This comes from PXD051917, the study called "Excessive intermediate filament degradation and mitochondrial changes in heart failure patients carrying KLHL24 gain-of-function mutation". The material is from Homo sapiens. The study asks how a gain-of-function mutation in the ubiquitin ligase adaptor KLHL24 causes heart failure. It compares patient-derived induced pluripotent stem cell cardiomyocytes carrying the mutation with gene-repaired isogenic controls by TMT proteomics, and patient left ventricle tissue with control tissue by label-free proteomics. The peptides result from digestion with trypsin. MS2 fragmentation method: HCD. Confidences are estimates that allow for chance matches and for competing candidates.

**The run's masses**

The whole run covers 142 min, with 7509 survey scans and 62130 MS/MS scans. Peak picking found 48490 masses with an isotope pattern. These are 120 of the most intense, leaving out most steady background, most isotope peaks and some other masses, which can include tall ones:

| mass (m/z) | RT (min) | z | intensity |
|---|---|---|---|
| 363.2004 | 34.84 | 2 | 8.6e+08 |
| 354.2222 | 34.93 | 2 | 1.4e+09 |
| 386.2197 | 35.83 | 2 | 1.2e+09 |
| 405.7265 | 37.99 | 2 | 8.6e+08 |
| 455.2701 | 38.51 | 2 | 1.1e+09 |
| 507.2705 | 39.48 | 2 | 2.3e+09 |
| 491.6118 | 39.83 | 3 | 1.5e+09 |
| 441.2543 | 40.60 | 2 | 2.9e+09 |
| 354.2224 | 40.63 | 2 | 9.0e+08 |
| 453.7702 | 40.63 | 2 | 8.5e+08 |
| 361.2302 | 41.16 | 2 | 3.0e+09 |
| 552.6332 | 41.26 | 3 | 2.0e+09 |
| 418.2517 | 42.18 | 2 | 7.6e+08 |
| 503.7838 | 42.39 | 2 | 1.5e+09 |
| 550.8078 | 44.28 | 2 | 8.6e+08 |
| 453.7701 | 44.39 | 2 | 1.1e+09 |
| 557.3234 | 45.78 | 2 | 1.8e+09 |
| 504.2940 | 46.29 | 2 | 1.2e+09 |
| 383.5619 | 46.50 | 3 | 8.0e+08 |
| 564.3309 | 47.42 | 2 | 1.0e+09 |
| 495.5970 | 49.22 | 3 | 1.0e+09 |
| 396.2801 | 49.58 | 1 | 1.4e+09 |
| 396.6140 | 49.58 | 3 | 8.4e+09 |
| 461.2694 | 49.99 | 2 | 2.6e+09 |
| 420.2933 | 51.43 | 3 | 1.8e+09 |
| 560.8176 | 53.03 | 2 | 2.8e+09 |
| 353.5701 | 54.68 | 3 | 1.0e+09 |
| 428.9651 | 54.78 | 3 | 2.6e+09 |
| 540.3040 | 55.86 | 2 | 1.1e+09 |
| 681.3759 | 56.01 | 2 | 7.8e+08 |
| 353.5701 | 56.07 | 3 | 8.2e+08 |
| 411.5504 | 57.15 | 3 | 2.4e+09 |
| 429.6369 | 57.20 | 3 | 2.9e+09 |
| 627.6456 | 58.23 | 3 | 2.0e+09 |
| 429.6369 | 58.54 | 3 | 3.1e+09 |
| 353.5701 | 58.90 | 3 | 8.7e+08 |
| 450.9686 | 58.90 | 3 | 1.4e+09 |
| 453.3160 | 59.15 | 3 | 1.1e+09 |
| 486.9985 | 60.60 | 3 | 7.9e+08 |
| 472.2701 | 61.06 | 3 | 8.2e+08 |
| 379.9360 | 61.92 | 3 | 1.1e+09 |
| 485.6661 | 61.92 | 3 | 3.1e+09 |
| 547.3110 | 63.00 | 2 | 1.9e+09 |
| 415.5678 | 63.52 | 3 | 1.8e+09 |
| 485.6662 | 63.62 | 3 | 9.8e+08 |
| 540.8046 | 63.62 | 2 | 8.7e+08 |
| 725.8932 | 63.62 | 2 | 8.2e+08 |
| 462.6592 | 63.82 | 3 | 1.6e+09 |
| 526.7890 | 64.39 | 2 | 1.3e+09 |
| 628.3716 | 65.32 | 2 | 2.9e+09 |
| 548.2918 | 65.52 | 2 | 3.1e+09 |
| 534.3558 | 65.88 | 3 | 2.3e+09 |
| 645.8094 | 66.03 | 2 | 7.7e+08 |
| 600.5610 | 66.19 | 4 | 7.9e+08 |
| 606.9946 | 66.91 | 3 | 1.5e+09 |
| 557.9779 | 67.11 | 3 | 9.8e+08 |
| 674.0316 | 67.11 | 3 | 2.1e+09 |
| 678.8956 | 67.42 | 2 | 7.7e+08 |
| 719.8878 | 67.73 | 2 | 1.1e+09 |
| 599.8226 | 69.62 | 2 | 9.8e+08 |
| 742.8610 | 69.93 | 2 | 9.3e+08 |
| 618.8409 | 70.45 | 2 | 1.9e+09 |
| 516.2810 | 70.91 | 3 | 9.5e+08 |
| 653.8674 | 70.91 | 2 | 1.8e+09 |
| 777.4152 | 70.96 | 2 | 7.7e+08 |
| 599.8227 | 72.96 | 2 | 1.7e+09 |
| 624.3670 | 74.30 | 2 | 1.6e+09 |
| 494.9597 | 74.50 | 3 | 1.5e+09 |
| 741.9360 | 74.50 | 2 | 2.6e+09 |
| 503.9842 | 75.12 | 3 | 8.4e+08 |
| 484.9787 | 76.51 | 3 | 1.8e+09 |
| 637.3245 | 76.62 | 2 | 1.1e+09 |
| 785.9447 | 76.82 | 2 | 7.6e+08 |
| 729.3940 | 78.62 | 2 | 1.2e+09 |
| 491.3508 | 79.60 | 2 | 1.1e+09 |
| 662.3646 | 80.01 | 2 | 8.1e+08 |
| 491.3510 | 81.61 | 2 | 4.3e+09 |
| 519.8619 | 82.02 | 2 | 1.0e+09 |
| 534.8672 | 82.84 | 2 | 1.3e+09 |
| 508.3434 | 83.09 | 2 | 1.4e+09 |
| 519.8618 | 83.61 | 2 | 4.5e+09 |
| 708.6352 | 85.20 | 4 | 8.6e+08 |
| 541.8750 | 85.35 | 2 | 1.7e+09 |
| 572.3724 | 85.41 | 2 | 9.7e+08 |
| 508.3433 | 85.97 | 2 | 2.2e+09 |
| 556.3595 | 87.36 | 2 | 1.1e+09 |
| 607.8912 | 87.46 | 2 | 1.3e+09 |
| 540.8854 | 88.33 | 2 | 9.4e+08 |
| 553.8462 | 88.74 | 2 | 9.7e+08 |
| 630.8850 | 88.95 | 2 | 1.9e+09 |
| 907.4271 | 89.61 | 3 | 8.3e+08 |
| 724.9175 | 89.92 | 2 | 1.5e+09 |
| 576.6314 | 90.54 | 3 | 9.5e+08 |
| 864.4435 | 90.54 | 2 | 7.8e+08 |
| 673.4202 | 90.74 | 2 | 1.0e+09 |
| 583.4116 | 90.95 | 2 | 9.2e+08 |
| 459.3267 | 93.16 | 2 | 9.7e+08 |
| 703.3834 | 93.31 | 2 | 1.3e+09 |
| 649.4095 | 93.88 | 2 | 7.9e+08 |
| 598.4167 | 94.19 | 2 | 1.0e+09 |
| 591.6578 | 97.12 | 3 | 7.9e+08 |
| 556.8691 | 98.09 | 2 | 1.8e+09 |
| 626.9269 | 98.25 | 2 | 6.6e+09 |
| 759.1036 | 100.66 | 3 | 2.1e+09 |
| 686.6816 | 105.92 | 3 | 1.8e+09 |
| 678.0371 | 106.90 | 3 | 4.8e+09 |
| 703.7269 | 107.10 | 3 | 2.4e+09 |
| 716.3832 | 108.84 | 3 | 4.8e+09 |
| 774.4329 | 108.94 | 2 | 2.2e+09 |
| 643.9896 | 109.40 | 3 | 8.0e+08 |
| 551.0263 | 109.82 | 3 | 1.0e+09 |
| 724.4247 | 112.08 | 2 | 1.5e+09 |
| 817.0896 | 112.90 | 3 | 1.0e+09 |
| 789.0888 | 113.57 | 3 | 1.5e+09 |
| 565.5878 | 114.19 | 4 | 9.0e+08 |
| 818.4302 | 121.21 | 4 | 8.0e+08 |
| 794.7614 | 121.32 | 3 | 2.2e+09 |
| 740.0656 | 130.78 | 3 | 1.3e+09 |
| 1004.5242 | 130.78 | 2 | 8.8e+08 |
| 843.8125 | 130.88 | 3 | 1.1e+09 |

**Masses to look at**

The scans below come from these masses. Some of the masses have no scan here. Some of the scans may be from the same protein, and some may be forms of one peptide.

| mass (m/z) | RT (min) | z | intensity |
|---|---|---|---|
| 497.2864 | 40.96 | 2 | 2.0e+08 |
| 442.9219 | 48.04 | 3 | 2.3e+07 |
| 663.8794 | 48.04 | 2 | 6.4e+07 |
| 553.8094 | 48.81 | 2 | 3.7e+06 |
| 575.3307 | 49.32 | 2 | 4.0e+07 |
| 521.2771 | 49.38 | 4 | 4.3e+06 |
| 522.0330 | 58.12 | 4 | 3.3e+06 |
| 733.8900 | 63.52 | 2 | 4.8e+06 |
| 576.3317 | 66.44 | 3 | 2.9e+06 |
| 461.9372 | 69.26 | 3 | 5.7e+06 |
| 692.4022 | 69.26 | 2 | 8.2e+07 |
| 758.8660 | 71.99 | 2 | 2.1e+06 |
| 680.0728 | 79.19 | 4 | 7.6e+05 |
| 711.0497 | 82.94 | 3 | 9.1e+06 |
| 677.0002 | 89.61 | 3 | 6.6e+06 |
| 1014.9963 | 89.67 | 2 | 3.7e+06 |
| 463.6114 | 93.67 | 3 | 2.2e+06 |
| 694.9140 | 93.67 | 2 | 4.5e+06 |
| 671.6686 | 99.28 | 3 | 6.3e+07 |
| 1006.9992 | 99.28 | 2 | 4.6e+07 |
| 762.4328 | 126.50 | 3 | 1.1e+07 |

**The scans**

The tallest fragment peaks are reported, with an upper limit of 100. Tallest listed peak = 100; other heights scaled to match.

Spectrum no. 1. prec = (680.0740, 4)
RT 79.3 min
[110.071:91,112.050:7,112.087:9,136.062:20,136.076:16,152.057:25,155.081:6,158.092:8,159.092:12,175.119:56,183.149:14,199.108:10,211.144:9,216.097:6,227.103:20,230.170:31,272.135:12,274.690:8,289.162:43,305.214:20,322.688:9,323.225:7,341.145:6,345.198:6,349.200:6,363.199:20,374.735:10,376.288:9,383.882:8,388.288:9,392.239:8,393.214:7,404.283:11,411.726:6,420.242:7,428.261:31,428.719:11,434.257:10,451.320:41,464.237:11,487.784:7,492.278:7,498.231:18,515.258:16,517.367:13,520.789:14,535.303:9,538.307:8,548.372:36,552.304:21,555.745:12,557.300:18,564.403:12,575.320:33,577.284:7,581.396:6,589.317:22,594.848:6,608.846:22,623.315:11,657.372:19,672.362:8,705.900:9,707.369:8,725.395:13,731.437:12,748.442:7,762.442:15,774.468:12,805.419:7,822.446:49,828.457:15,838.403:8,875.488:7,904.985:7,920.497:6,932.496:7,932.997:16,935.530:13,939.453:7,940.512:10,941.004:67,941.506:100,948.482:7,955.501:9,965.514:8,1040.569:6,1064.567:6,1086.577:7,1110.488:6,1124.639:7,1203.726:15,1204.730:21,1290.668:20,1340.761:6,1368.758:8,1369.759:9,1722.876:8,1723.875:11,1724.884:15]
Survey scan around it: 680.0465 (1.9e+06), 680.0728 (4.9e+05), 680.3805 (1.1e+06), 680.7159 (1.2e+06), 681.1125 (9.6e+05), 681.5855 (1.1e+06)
Assignment: [+304.2071]-ETHC[+57.0215]YDPGSNTWHTLADGPVR
Certainty: 0.90
Other candidates: -
Explained peaks:
imm(H) 110.071
imm(R-NH3) 112.087
imm(Y) 136.076
y1-NH3 158.092
imm(W) 159.092
y1 175.119
whole tag 305.214
y4 428.261
b1 434.257
b5 2+ 498.231
b2 535.303
b6 2+ 555.745
b3 672.362
y8 828.457
y9-NH3 948.482
y9 965.514
b6 1110.488
Likely co-fragmented peptide: [+304.2071]-VLHEAEGHIVTC[+57.0215]ETNTGEVYR, charge 4, m/z 680.34; its peaks: b2 517.367, y5 623.315, y7 838.403, y8 939.453, b7 1040.569

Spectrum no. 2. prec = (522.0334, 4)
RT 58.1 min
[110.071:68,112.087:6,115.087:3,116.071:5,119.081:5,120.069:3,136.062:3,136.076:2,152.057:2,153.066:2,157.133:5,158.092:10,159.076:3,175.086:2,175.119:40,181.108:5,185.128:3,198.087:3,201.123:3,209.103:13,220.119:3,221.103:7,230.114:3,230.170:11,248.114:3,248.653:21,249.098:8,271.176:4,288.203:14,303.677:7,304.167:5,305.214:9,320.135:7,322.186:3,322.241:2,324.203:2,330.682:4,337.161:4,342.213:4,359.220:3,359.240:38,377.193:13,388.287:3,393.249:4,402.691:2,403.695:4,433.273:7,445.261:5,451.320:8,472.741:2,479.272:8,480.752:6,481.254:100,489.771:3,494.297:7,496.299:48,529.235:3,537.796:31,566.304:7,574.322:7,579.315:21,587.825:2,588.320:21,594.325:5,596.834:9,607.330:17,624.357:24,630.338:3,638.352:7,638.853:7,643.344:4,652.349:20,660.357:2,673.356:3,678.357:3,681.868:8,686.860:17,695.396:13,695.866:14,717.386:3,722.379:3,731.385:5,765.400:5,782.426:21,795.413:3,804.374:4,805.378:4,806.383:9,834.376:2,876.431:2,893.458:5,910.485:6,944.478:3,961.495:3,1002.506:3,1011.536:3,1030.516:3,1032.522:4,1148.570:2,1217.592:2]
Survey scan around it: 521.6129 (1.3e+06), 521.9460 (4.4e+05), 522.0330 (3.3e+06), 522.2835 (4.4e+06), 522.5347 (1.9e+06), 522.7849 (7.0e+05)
Assignment: [+304.2071]-QQREDITQSAQHALR
Certainty: 0.99
Other candidates: -
Explained peaks:
imm(H) 110.071
imm(R-NH3) 112.087
internal AL-CO 157.133
y1-NH3 158.092
internal SA 159.076
y1 175.119
internal HA-CO 181.108
internal AL 185.128
internal HA 209.103
internal TQ 230.114
y4 2+ 248.653
y2-NH3 271.176
y2 288.203
y8 3+ 304.167
whole tag 305.214
internal HAL 322.186
internal AQH 337.161
y3-NH3 342.213
b3 2+ 359.220
y3 359.240
b1 433.273
b5-NH3 2+ 472.741
y4-NH3 479.272
b5 2+ 481.254
y4 496.299
internal QRED 529.235
b6 2+ 537.796
b7-H2O 2+ 579.315
b7 2+ 588.320
y5-NH3 607.330
y5 624.357
b8-H2O 2+ 643.344
b8 2+ 652.349
b9-H2O 2+ 686.860
y6 695.396
b9 2+ 695.866
b10-H2O 2+ 722.379
b10 2+ 731.385
y7-NH3 765.400
y7 782.426
b11 2+ 795.413
y8-NH3 893.458
y8 910.485
b5-NH3 944.478
b5 961.495
y9 1011.536

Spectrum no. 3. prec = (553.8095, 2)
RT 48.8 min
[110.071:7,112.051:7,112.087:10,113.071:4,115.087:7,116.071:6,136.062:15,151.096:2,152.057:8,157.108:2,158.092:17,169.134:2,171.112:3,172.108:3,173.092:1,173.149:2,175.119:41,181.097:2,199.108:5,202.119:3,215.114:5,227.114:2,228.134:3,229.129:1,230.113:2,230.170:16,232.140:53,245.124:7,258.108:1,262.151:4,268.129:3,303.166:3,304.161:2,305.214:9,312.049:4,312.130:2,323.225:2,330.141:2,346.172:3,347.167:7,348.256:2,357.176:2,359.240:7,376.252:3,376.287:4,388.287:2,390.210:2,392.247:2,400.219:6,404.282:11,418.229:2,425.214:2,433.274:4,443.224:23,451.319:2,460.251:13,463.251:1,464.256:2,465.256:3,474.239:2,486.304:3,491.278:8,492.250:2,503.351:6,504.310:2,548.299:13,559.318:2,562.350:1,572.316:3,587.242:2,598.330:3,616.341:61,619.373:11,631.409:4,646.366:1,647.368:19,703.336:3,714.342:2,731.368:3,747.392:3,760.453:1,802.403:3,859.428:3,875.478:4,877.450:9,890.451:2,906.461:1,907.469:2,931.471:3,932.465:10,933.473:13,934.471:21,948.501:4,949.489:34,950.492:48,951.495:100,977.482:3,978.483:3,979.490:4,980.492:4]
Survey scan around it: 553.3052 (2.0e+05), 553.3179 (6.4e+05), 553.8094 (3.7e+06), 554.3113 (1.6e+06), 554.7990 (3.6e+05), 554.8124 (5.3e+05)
Assignment: [+304.2071]-VVQEDGR
Certainty: 0.99
Other candidates: -
Explained peaks:
imm(R-NH3) 112.087
y1-H2O 157.108
y1-NH3 158.092
y1 175.119
y2-NH3 215.114
y2 232.140
whole tag 305.214
y3-NH3 330.141
y3 347.167
internal VQE 357.176
a1 376.287
b1 404.282
b2 503.351
y5-NH3 587.242
b3 631.409
y6 703.336
b4 760.453
b5 875.478

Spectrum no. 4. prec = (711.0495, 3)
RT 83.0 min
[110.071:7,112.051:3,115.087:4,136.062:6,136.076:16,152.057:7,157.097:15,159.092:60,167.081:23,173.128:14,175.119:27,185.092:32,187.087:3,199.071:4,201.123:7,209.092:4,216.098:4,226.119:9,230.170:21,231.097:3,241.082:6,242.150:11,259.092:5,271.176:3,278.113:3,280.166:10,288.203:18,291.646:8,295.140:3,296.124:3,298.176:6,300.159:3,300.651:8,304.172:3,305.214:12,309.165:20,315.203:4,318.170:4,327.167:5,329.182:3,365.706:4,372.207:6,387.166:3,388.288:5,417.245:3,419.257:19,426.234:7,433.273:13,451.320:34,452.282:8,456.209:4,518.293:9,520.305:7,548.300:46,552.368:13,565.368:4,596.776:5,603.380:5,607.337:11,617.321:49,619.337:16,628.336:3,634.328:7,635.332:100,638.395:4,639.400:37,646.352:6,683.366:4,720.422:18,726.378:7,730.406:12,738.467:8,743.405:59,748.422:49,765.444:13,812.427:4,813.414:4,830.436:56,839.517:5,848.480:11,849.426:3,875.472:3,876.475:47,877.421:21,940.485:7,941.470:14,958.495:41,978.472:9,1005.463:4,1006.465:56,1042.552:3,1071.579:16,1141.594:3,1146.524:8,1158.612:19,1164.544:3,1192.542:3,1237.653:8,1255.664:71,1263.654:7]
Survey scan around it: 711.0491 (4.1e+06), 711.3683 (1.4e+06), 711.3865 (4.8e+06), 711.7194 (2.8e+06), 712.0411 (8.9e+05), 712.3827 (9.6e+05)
Assignment: [+304.2071]-NESLQPSLQSPQTELR
Certainty: 0.99
Other candidates: -
Explained peaks:
internal PS-CO 157.097
internal PS-H2O 167.081
internal SL-CO 173.128
y1 175.119
internal PS 185.092
internal SL 201.123
internal QS 216.098
internal QP 226.119
internal TE 231.097
internal LQ 242.150
y2-NH3 271.176
internal PSL-H2O 280.166
y2 288.203
internal PSL 298.176
whole tag 305.214
internal PQT 327.167
internal SLQ 329.182
y6 2+ 372.207
y3 417.245
b1 419.257
internal SLQP 426.234
internal PQTE 456.209
y4 518.293
a2 520.305
b2 548.300
a3 607.337
b3-H2O 617.321
y11 2+ 628.336
b3 635.332
y5 646.352
y12-H2O 2+ 683.366
a4 720.422
y6-NH3 726.378
b4-H2O 730.406
y6 743.405
b4 748.422
y7-H2O 812.427
y7-NH3 813.414
y7 830.436
a5 848.480
b5 876.475
y8-H2O 940.485
y8-NH3 941.470
y8 958.495
b7-H2O 1042.552
y9 1071.579
y10-NH3 1141.594
y10 1158.612
y11-H2O 1237.653
y11 1255.664
Likely co-fragmented peptide: [+304.2071]-QGEEEEWTTVSTK[+304.2071], charge 3, m/z 711.37; its peaks: y1 451.320, y2 552.368, b3 619.337, y3 639.400, y4 738.467, y5 839.517, b5 877.421, b6 1006.465, b7 1192.542

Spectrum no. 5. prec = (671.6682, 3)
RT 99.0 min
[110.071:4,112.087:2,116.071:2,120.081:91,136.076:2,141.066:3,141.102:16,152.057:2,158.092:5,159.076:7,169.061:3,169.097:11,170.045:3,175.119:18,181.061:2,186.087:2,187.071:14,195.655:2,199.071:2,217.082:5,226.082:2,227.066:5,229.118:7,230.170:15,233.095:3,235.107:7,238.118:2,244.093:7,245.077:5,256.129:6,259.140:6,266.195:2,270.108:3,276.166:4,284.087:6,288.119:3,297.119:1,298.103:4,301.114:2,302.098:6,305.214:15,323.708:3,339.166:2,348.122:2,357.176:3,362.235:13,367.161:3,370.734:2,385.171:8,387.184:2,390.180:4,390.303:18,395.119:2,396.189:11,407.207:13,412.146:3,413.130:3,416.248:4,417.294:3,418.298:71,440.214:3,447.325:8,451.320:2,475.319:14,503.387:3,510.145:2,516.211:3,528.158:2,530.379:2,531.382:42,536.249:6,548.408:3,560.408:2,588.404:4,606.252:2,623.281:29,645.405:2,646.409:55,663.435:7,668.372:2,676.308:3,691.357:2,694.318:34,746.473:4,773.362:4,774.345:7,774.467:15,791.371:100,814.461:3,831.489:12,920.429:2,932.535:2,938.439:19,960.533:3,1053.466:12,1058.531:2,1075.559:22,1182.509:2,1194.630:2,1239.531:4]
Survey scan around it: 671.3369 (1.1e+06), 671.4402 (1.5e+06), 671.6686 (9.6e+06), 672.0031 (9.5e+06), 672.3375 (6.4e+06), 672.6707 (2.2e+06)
Assignment: [+304.2071]-ILDQGEDFPASEMTR
Certainty: 0.99
Other candidates: -
Explained peaks:
imm(R-NH3) 112.087
imm(F) 120.081
internal AS-H2O 141.066
internal PA-CO 141.102
y1-NH3 158.092
internal AS 159.076
internal GE-H2O 169.061
internal PA 169.097
y1 175.119
internal QG 186.087
internal GE 187.071
internal SE-H2O 199.071
internal SE 217.082
internal ED-H2O 227.066
internal LD 229.118
internal MT 233.095
internal PAS-H2O 238.118
internal DQ 244.093
internal ED 245.077
internal PAS 256.129
y2-NH3 259.140
internal ASE-H2O 270.108
y2 276.166
internal GED-H2O 284.087
internal ASE 288.119
internal DQG 301.114
internal GED 302.098
whole tag 305.214
internal SEM 348.122
internal LDQ 357.176
internal PASE 385.171
y7-H2O 2+ 387.184
y3-NH3 390.180
a1 390.303
y7 2+ 396.189
y3 407.207
b1 418.298
a2 503.387
internal PASEM 516.211
b2 531.382
y4 536.249
y5-NH3 606.252
y5 623.281
b3 646.409
y6-H2O 676.308
y6 694.318
a4 746.473
y7-H2O 773.362
y7-NH3 774.345
b4 774.467
y7 791.371
b5-NH3 814.461
b5 831.489
y8-H2O 920.429
a6 932.535
y8 938.439
b6 960.533
y9 1053.466
b7-NH3 1058.531
b7 1075.559
y10 1182.509
y11 1239.531

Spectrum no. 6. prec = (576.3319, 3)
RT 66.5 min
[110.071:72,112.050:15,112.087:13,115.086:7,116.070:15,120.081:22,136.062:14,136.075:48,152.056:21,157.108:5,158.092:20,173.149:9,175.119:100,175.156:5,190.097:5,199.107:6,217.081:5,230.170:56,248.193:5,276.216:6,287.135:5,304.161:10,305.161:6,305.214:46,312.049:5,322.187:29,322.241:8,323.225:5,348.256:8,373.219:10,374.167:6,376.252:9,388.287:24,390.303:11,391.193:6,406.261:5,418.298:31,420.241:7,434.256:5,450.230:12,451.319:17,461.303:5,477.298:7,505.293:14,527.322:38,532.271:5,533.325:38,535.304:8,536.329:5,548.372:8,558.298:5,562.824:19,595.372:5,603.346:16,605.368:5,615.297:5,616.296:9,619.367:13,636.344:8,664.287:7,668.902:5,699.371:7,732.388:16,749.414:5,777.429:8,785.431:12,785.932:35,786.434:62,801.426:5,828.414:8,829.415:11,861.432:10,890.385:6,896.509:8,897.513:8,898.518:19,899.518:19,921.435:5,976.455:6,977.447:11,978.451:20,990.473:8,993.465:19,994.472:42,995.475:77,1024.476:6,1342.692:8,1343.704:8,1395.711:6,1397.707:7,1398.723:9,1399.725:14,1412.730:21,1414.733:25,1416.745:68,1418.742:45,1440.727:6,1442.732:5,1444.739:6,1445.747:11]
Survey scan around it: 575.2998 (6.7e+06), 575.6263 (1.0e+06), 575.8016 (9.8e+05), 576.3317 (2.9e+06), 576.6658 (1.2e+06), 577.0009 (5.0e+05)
Assignment: [+304.2071]-K[+304.2071]EEELVSER
Certainty: 0.90
Other candidates: -
Explained peaks:
imm(R-NH3) 112.087
y1-H2O 157.108
y1-NH3 158.092
y1 175.119
y2-NH3 287.135
y2 304.161
whole tag 305.214
y3-NH3 374.167
y3 391.193
b4 2+ 562.824
y5 603.346
b5 2+ 619.367
b6 2+ 668.902
y6 732.388
y7 861.432
y8 990.473

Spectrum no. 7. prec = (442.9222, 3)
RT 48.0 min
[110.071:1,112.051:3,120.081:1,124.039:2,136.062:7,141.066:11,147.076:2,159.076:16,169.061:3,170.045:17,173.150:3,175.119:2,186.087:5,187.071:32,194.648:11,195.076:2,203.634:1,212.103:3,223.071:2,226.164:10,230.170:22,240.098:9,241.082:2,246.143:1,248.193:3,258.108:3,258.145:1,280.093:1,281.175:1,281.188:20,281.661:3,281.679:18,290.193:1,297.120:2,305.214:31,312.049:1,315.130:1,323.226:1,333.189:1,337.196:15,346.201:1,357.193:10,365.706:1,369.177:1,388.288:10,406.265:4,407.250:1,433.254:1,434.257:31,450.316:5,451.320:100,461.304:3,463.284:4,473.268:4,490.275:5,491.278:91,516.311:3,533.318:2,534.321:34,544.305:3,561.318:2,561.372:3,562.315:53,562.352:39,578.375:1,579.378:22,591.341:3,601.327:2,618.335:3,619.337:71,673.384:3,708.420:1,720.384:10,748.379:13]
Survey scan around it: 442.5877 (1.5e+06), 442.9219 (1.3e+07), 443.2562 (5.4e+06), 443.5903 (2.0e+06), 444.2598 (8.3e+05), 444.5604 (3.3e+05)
Assignment: [+304.2071]-EGAGEQK[+304.2071]
Certainty: 0.99
Other candidates: -
Explained peaks:
internal GE-CO 159.076
internal GE-H2O 169.061
internal GAG 186.087
internal GE 187.071
y1 2+ 226.164
internal EQ-H2O 240.098
internal EQ 258.108
y2-NH3 2+ 281.679
y2 2+ 290.193
internal GEQ-H2O 297.120
whole tag 305.214
internal GEQ 315.130
y3-NH3 2+ 346.201
a1 406.265
b1 434.257
y1 451.320
a2 463.284
b2-H2O 473.268
b2 491.278
a3 534.321
b3-H2O 544.305
y2-H2O 561.372
b3 562.315
y2-NH3 562.352
y2 579.378
a4 591.341
b4-H2O 601.327
b4 619.337
y3 708.420
a5 720.384
b5 748.379

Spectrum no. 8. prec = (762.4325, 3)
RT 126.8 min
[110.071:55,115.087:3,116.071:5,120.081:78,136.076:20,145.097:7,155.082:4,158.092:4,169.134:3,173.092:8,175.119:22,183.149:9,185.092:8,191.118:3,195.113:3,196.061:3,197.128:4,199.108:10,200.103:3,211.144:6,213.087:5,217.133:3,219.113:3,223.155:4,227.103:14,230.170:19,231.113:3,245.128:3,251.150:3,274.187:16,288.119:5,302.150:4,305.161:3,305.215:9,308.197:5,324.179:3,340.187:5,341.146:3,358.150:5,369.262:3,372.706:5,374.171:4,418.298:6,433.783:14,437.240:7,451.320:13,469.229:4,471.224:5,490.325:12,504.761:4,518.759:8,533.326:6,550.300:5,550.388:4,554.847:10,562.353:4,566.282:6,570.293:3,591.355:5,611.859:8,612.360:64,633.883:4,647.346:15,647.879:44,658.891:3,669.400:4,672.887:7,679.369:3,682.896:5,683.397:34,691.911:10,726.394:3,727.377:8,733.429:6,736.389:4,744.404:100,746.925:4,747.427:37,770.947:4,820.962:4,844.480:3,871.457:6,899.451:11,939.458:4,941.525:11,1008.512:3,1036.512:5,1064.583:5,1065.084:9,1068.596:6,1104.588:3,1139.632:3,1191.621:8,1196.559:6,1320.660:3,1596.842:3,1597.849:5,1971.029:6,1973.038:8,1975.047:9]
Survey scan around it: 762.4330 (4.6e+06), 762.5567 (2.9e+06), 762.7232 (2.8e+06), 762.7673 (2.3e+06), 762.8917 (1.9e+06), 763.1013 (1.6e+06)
Assignment: [+304.2071]-LDK[+304.2071]ESYPVFYLFR
Certainty: 0.99
Other candidates: -
Explained peaks:
imm(F) 120.081
imm(Y) 136.076
y1-NH3 158.092
y1 175.119
y2-NH3 305.161
whole tag 305.215
b1 418.298
b2 533.326
b5 2+ 591.355
b6 2+ 672.887
b8 2+ 770.947
y6 844.480
y7 941.525
y8 1104.588
y9 1191.621
y10 1320.660

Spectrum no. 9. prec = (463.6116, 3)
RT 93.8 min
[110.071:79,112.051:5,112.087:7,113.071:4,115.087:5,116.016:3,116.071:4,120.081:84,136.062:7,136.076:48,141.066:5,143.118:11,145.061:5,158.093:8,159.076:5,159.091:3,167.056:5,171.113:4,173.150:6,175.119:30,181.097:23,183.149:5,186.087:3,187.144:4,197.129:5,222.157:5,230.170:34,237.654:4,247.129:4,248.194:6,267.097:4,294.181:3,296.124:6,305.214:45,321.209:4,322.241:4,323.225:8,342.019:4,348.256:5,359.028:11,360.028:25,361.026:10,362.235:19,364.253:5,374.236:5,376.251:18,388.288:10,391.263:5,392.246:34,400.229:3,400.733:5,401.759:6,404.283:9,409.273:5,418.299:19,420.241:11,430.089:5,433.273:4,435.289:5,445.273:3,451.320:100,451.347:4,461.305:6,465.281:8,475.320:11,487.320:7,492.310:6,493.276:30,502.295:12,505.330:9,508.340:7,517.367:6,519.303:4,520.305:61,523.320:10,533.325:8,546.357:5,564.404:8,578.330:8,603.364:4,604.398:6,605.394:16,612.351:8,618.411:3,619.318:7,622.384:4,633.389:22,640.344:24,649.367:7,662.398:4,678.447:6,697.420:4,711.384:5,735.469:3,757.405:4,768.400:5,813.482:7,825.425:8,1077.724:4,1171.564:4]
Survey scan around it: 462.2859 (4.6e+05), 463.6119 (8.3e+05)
Assignment: [+304.2071]-GMFAGGLK[+304.2071]
Certainty: 0.99
Other candidates: -
Explained peaks:
imm(F) 120.081
internal AGG 186.087
whole tag 305.214
b1 362.235
y1 451.320
a2 465.281
b2 493.276
y2 564.404
y3-NH3 604.398
a3 612.351
b3 640.344
y4 678.447
b4 711.384
b5 768.400
b6 825.425

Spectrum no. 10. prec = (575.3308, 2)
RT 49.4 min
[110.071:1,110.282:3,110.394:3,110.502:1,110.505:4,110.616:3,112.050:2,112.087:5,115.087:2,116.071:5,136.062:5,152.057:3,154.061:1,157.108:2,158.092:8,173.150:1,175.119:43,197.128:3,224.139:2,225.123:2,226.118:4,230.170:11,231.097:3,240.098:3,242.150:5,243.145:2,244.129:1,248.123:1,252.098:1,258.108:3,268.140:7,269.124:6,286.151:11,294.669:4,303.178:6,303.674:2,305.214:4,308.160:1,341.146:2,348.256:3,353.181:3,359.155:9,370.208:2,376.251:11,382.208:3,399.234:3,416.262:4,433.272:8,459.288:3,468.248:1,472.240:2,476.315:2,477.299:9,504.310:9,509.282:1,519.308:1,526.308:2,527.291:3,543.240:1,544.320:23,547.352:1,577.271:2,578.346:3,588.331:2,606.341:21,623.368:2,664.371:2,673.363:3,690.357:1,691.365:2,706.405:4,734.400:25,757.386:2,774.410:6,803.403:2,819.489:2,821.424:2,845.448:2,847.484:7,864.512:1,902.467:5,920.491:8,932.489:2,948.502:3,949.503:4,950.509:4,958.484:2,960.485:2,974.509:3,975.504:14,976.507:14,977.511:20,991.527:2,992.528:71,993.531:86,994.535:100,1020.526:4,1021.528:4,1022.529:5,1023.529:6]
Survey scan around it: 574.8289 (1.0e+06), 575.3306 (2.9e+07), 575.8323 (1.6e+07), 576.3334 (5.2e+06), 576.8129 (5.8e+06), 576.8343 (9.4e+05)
Assignment: [+304.2071]-ATEQLQR
Certainty: 0.99
Other candidates: -
Explained peaks:
imm(R-NH3) 112.087
y1-H2O 157.108
y1-NH3 158.092
y1 175.119
y2-NH3 286.151
y2 303.178
whole tag 305.214
internal TEQ-H2O 341.146
a1 348.256
internal TEQ 359.155
internal QLQ 370.208
b1 376.251
y3-NH3 399.234
y3 416.262
b2-H2O 459.288
internal TEQL 472.240
b2 477.299
y4-H2O 526.308
y4-NH3 527.291
y4 544.320
a3 578.346
b3-H2O 588.331
b3 606.341
y5 673.363
a4 706.405
b4 734.400
y6-NH3 757.386
y6 774.410
a5 819.489
b5 847.484

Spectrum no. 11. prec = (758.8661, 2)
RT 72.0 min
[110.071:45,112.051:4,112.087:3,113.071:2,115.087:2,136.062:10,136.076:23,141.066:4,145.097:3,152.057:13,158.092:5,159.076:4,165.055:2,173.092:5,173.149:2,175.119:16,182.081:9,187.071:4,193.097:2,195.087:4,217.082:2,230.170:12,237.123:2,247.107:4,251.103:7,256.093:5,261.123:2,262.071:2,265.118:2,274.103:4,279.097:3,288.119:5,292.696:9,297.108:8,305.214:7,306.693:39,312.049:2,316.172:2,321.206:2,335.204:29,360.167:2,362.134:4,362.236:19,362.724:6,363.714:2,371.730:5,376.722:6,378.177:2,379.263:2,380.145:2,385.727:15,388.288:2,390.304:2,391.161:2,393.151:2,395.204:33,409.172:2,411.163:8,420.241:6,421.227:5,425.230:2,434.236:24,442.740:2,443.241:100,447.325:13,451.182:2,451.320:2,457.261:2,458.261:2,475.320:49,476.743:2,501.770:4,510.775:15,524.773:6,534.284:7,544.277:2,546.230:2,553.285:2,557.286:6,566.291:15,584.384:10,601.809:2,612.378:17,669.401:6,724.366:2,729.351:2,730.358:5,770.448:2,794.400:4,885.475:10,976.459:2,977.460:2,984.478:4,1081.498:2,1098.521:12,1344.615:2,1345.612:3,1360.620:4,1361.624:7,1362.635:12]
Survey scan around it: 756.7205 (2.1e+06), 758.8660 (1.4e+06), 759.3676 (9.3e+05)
Assignment: [+304.2071]-GLHGTDYTADY
Certainty: 0.99
Other candidates: -
Explained peaks:
imm(H) 110.071
imm(Y) 136.076
internal GT-H2O 141.066
internal TA-CO 145.097
internal GT 159.076
internal TA 173.092
y1 182.081
internal AD 187.071
internal HG 195.087
internal TD 217.082
internal YT-CO 237.123
internal YT-H2O 247.107
internal GTD-H2O 256.093
internal YT 265.118
internal GTD 274.103
y2-H2O 279.097
internal TAD 288.119
y2 297.108
whole tag 305.214
internal TDY-H2O 362.134
b1 362.236
b5-H2O 2+ 376.722
internal TDY 380.145
b5 2+ 385.727
internal HGTD 411.163
b6-H2O 2+ 434.236
b6 2+ 443.241
a2 447.325
y4-H2O 451.182
b2 475.320
b7 2+ 524.773
b8-H2O 2+ 566.291
a3 584.384
b9-H2O 2+ 601.809
b3 612.378
b4 669.401
b5 770.448
b6 885.475

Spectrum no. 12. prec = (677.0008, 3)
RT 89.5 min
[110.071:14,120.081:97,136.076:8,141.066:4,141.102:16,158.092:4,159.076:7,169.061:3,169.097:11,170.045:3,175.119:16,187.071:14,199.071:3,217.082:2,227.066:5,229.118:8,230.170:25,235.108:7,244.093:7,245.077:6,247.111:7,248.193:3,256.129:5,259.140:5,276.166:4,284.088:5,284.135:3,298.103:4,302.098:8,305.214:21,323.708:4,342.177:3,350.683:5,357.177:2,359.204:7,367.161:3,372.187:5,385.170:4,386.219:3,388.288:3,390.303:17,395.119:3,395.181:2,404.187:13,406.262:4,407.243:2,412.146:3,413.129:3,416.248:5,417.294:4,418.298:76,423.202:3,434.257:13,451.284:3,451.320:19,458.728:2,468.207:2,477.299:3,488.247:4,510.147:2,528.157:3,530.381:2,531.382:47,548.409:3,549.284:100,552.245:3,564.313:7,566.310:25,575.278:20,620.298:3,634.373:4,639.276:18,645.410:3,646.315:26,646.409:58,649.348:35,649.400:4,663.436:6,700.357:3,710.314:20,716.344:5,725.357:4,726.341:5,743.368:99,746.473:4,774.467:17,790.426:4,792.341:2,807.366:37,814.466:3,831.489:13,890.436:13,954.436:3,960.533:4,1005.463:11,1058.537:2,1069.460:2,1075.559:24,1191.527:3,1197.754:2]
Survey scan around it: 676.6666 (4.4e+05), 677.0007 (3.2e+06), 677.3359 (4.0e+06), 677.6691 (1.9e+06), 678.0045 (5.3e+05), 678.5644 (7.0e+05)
Against scan 5, the neutral mass is about 16.00 Da heavier. The peaks in common include that scan's b2, b3, b4, b5, b6, b7, y1 and y2. Shifted by that mass: that scan's y3 to 423.202, y4 to 552.245, y5 to 639.276, y6 to 710.314, y7 to 807.366.
Assignment: [+304.2071]-ILDQGEDFPASEM[+15.9949]TR
Certainty: 0.99
Other candidates: -
Explained peaks:
imm(F) 120.081
internal AS-H2O 141.066
internal PA-CO 141.102
y1-NH3 158.092
internal AS 159.076
internal GE-H2O 169.061
internal PA 169.097
y1 175.119
internal GE 187.071
internal SE-H2O 199.071
internal SE 217.082
internal ED-H2O 227.066
internal LD 229.118
internal DQ 244.093
internal ED 245.077
internal PAS 256.129
y2-NH3 259.140
y2 276.166
internal GED-H2O 284.088
internal GED 302.098
whole tag 305.214
internal LDQ 357.177
y3-CH4SO 359.204
y7-CH4SO 2+ 372.187
internal PASE 385.170
a1 390.303
y7-H2O 2+ 395.181
y7 2+ 404.187
b1 418.298
y3 423.202
y4-CH4SO 488.247
b2 531.382
y4 552.245
y5-CH4SO 575.278
y5 639.276
y6-CH4SO 646.315
b3 646.409
y6 710.314
y7-CH4SO 743.368
a4 746.473
b4 774.467
y7 807.366
b5-NH3 814.466
b5 831.489
y8-CH4SO 890.436
y8 954.436
b6 960.533
y9-CH4SO 1005.463
b7-NH3 1058.537
y9 1069.460
b7 1075.559
y11-CH4SO 1191.527

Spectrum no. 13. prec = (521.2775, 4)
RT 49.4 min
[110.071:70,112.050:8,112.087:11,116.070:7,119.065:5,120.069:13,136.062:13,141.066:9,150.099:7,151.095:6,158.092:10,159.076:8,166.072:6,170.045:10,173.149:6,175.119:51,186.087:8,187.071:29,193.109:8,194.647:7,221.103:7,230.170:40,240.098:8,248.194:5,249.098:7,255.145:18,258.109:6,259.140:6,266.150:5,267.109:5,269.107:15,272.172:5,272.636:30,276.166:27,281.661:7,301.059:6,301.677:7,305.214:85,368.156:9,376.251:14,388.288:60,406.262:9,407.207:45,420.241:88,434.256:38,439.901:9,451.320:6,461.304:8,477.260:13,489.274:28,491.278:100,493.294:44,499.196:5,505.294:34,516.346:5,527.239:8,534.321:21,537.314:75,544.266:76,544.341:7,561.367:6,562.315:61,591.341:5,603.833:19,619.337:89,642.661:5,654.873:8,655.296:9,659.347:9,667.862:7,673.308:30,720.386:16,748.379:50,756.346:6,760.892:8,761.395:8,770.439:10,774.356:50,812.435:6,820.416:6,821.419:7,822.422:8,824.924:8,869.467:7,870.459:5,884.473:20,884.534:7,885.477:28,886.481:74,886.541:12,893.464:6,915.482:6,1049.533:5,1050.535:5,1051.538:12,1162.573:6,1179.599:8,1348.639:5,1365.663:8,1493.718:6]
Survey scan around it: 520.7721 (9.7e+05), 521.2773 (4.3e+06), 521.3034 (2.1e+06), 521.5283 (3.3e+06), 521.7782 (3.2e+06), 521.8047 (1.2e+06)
Compared with scan 7, this peptide measures about 755.34 Da heavier. Shared peaks include scan 7's b1, b2, b3, b4 and b5. Moved by the same mass, divided by the ion's charge: that scan's y1 2+ to 603.833 (y7 2+ here), y2 2+ to 667.862 (y8 2+ here).
Assignment: [+304.2071]-EGAGEQK[+304.2071]TEHMTR
Certainty: 0.99
Other candidates: -
Explained peaks:
imm(H) 110.071
imm(R-NH3) 112.087
y1-NH3 158.092
internal GE-CO 159.076
y1 175.119
internal GAG 186.087
internal GE 187.071
internal EQ-H2O 240.098
internal EH-H2O 249.098
internal EQ 258.109
y2-NH3 259.140
internal EH 267.109
internal HM 269.107
y4 2+ 272.636
y2 276.166
whole tag 305.214
internal TEH 368.156
a1 406.262
y3 407.207
b1 434.256
b2 491.278
internal TEHM 499.196
y4-NH3 527.239
a3 534.321
y4 544.266
internal QK[+304.2071] 561.367
b3 562.315
a4 591.341
y7 2+ 603.833
b4 619.337
b7 2+ 654.873
y5-H2O 655.296
y8-NH3 2+ 659.347
y8 2+ 667.862
y5 673.308
a5 720.386
b5 748.379
y6-H2O 756.346
y10 2+ 760.892
y10 2+ 13C 761.395
y6 774.356
y12 2+ 824.924

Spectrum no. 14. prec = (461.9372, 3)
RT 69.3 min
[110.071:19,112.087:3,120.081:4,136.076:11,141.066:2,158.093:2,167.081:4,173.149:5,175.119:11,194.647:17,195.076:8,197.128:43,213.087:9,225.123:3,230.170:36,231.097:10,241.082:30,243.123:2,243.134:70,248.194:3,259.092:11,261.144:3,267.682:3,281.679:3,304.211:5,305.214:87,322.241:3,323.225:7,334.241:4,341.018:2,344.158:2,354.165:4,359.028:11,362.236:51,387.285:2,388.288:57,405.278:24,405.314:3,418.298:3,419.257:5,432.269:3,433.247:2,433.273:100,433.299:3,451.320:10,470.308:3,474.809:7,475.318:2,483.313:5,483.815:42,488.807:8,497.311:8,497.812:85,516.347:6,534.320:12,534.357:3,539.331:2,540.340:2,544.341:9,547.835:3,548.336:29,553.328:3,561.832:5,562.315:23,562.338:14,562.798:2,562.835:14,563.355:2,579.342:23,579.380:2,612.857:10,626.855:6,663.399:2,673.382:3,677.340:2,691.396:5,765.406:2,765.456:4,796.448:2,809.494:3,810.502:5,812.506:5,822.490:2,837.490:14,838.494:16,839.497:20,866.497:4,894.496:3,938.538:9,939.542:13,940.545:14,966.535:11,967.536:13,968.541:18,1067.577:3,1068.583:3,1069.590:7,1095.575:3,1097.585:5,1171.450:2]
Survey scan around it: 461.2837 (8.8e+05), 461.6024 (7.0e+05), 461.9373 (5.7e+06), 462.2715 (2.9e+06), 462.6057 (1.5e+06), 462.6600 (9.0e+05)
Assignment: [+304.2071]-GAEK[+304.2071]EEL
Certainty: 0.99
Other candidates: -
Explained peaks:
y2-H2O 243.134
y2 261.144
whole tag 305.214
a1 334.241
b1 362.236
a2 405.278
b2 433.273
b4-H2O 2+ 488.807
b4 2+ 497.812
a3 534.320
b5-H2O 2+ 553.328
b3 562.315
b5 2+ 562.338
b5 2+ 13C 562.835
b6 2+ 626.855
internal EK[+304.2071]E-H2O 673.382
internal EK[+304.2071]E 691.396
y4 822.490

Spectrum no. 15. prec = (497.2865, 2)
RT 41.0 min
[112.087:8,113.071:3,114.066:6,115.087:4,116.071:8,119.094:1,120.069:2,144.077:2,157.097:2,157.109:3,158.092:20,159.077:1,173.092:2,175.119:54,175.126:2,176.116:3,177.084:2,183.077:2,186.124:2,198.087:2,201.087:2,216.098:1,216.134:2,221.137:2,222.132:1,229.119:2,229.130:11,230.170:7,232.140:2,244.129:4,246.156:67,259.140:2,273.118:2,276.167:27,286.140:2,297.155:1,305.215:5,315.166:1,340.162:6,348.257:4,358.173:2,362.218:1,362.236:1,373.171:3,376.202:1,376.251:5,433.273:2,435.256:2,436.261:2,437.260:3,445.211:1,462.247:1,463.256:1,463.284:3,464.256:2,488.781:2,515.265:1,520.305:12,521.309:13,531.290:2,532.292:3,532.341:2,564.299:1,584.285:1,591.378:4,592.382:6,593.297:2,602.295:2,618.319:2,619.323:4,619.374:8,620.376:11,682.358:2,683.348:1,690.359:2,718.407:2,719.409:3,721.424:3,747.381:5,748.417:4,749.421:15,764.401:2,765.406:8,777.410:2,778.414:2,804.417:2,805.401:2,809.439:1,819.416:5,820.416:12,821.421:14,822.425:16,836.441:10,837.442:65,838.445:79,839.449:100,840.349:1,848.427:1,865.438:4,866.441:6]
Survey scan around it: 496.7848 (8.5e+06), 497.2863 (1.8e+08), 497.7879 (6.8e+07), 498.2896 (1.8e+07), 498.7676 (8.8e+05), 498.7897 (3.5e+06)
Assignment: [+304.2071]-ASGVEAR
Certainty: 0.98
Other candidates: -
Explained peaks:
imm(R-NH3) 112.087
y1-H2O 157.109
y1-NH3 158.092
y1 175.119
y2-NH3 229.130
internal SGV 244.129
y2 246.156
internal GVE 286.140
whole tag 305.215
a1 348.257
y3-NH3 358.173
internal SGVE 373.171
b1 376.251
b2 463.284
b3 520.305
y5 531.290
a4 591.378
y6 618.319
b4 619.374
b5 748.417

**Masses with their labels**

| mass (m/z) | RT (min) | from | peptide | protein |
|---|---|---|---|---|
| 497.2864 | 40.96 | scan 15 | [+304.2071]-ASGVEAR | ERP29 |
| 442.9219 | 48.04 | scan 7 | [+304.2071]-EGAGEQK[+304.2071] | ILF3 |
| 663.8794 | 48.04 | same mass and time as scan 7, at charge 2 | [+304.2071]-EGAGEQK[+304.2071] | ILF3 |
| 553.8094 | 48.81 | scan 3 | [+304.2071]-VVQEDGR | IPO13 |
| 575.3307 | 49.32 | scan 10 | [+304.2071]-ATEQLQR | STX12 |
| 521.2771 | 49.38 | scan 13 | [+304.2071]-EGAGEQK[+304.2071]TEHMTR | ILF3 |
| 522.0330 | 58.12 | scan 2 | [+304.2071]-QQREDITQSAQHALR | ILF3 |
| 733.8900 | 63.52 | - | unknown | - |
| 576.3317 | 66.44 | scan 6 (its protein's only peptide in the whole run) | [+304.2071]-K[+304.2071]EEELVSER | ABCD1 (rests on one peptide) |
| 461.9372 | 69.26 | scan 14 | [+304.2071]-GAEK[+304.2071]EEL | ERP29 |
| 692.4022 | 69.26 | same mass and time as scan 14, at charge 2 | [+304.2071]-GAEK[+304.2071]EEL | ERP29 |
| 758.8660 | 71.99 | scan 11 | [+304.2071]-GLHGTDYTADY | IPO13 |
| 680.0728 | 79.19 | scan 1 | [+304.2071]-ETHC[+57.0215]YDPGSNTWHTLADGPVR | KLHL22 |
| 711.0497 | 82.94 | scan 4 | [+304.2071]-NESLQPSLQSPQTELR | KLHL22 |
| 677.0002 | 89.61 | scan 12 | [+304.2071]-ILDQGEDFPASEM[+15.9949]TR | ERP29 |
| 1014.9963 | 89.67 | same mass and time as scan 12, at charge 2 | [+304.2071]-ILDQGEDFPASEM[+15.9949]TR | ERP29 |
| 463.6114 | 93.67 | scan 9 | [+304.2071]-GMFAGGLK[+304.2071] | KLHL22 |
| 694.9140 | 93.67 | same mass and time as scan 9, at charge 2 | [+304.2071]-GMFAGGLK[+304.2071] | KLHL22 |
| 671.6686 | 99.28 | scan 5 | [+304.2071]-ILDQGEDFPASEMTR | ERP29 |
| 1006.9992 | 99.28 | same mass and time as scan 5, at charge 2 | [+304.2071]-ILDQGEDFPASEMTR | ERP29 |
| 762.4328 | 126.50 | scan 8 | [+304.2071]-LDK[+304.2071]ESYPVFYLFR | ERP29 |

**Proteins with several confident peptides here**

- Scans 1, 4 and 9: 3 peptides of Kelch-like protein 22 (KLHL22, Q53GT1). These scans cover residues 77-84, 279-294 and 462-482 of its 634 residues.
- Scans 2, 7 and 13: 3 peptides of Interleukin enhancer-binding factor 3 (ILF3, Q12906). These scans cover residues 75-87 and 309-323 of its 894 residues.
- Scans 3 and 11: 2 peptides of Importin-13 (IPO13, O94829). These scans cover residues 857-863 and 953-963 of its 963 residues.
- Scans 5, 8, 12, 14 and 15: 4 peptides of Endoplasmic reticulum resident protein 29 (ERP29, P30040). These scans cover residues 110-122, 171-177, 209-223 and 255-261 of its 261 residues.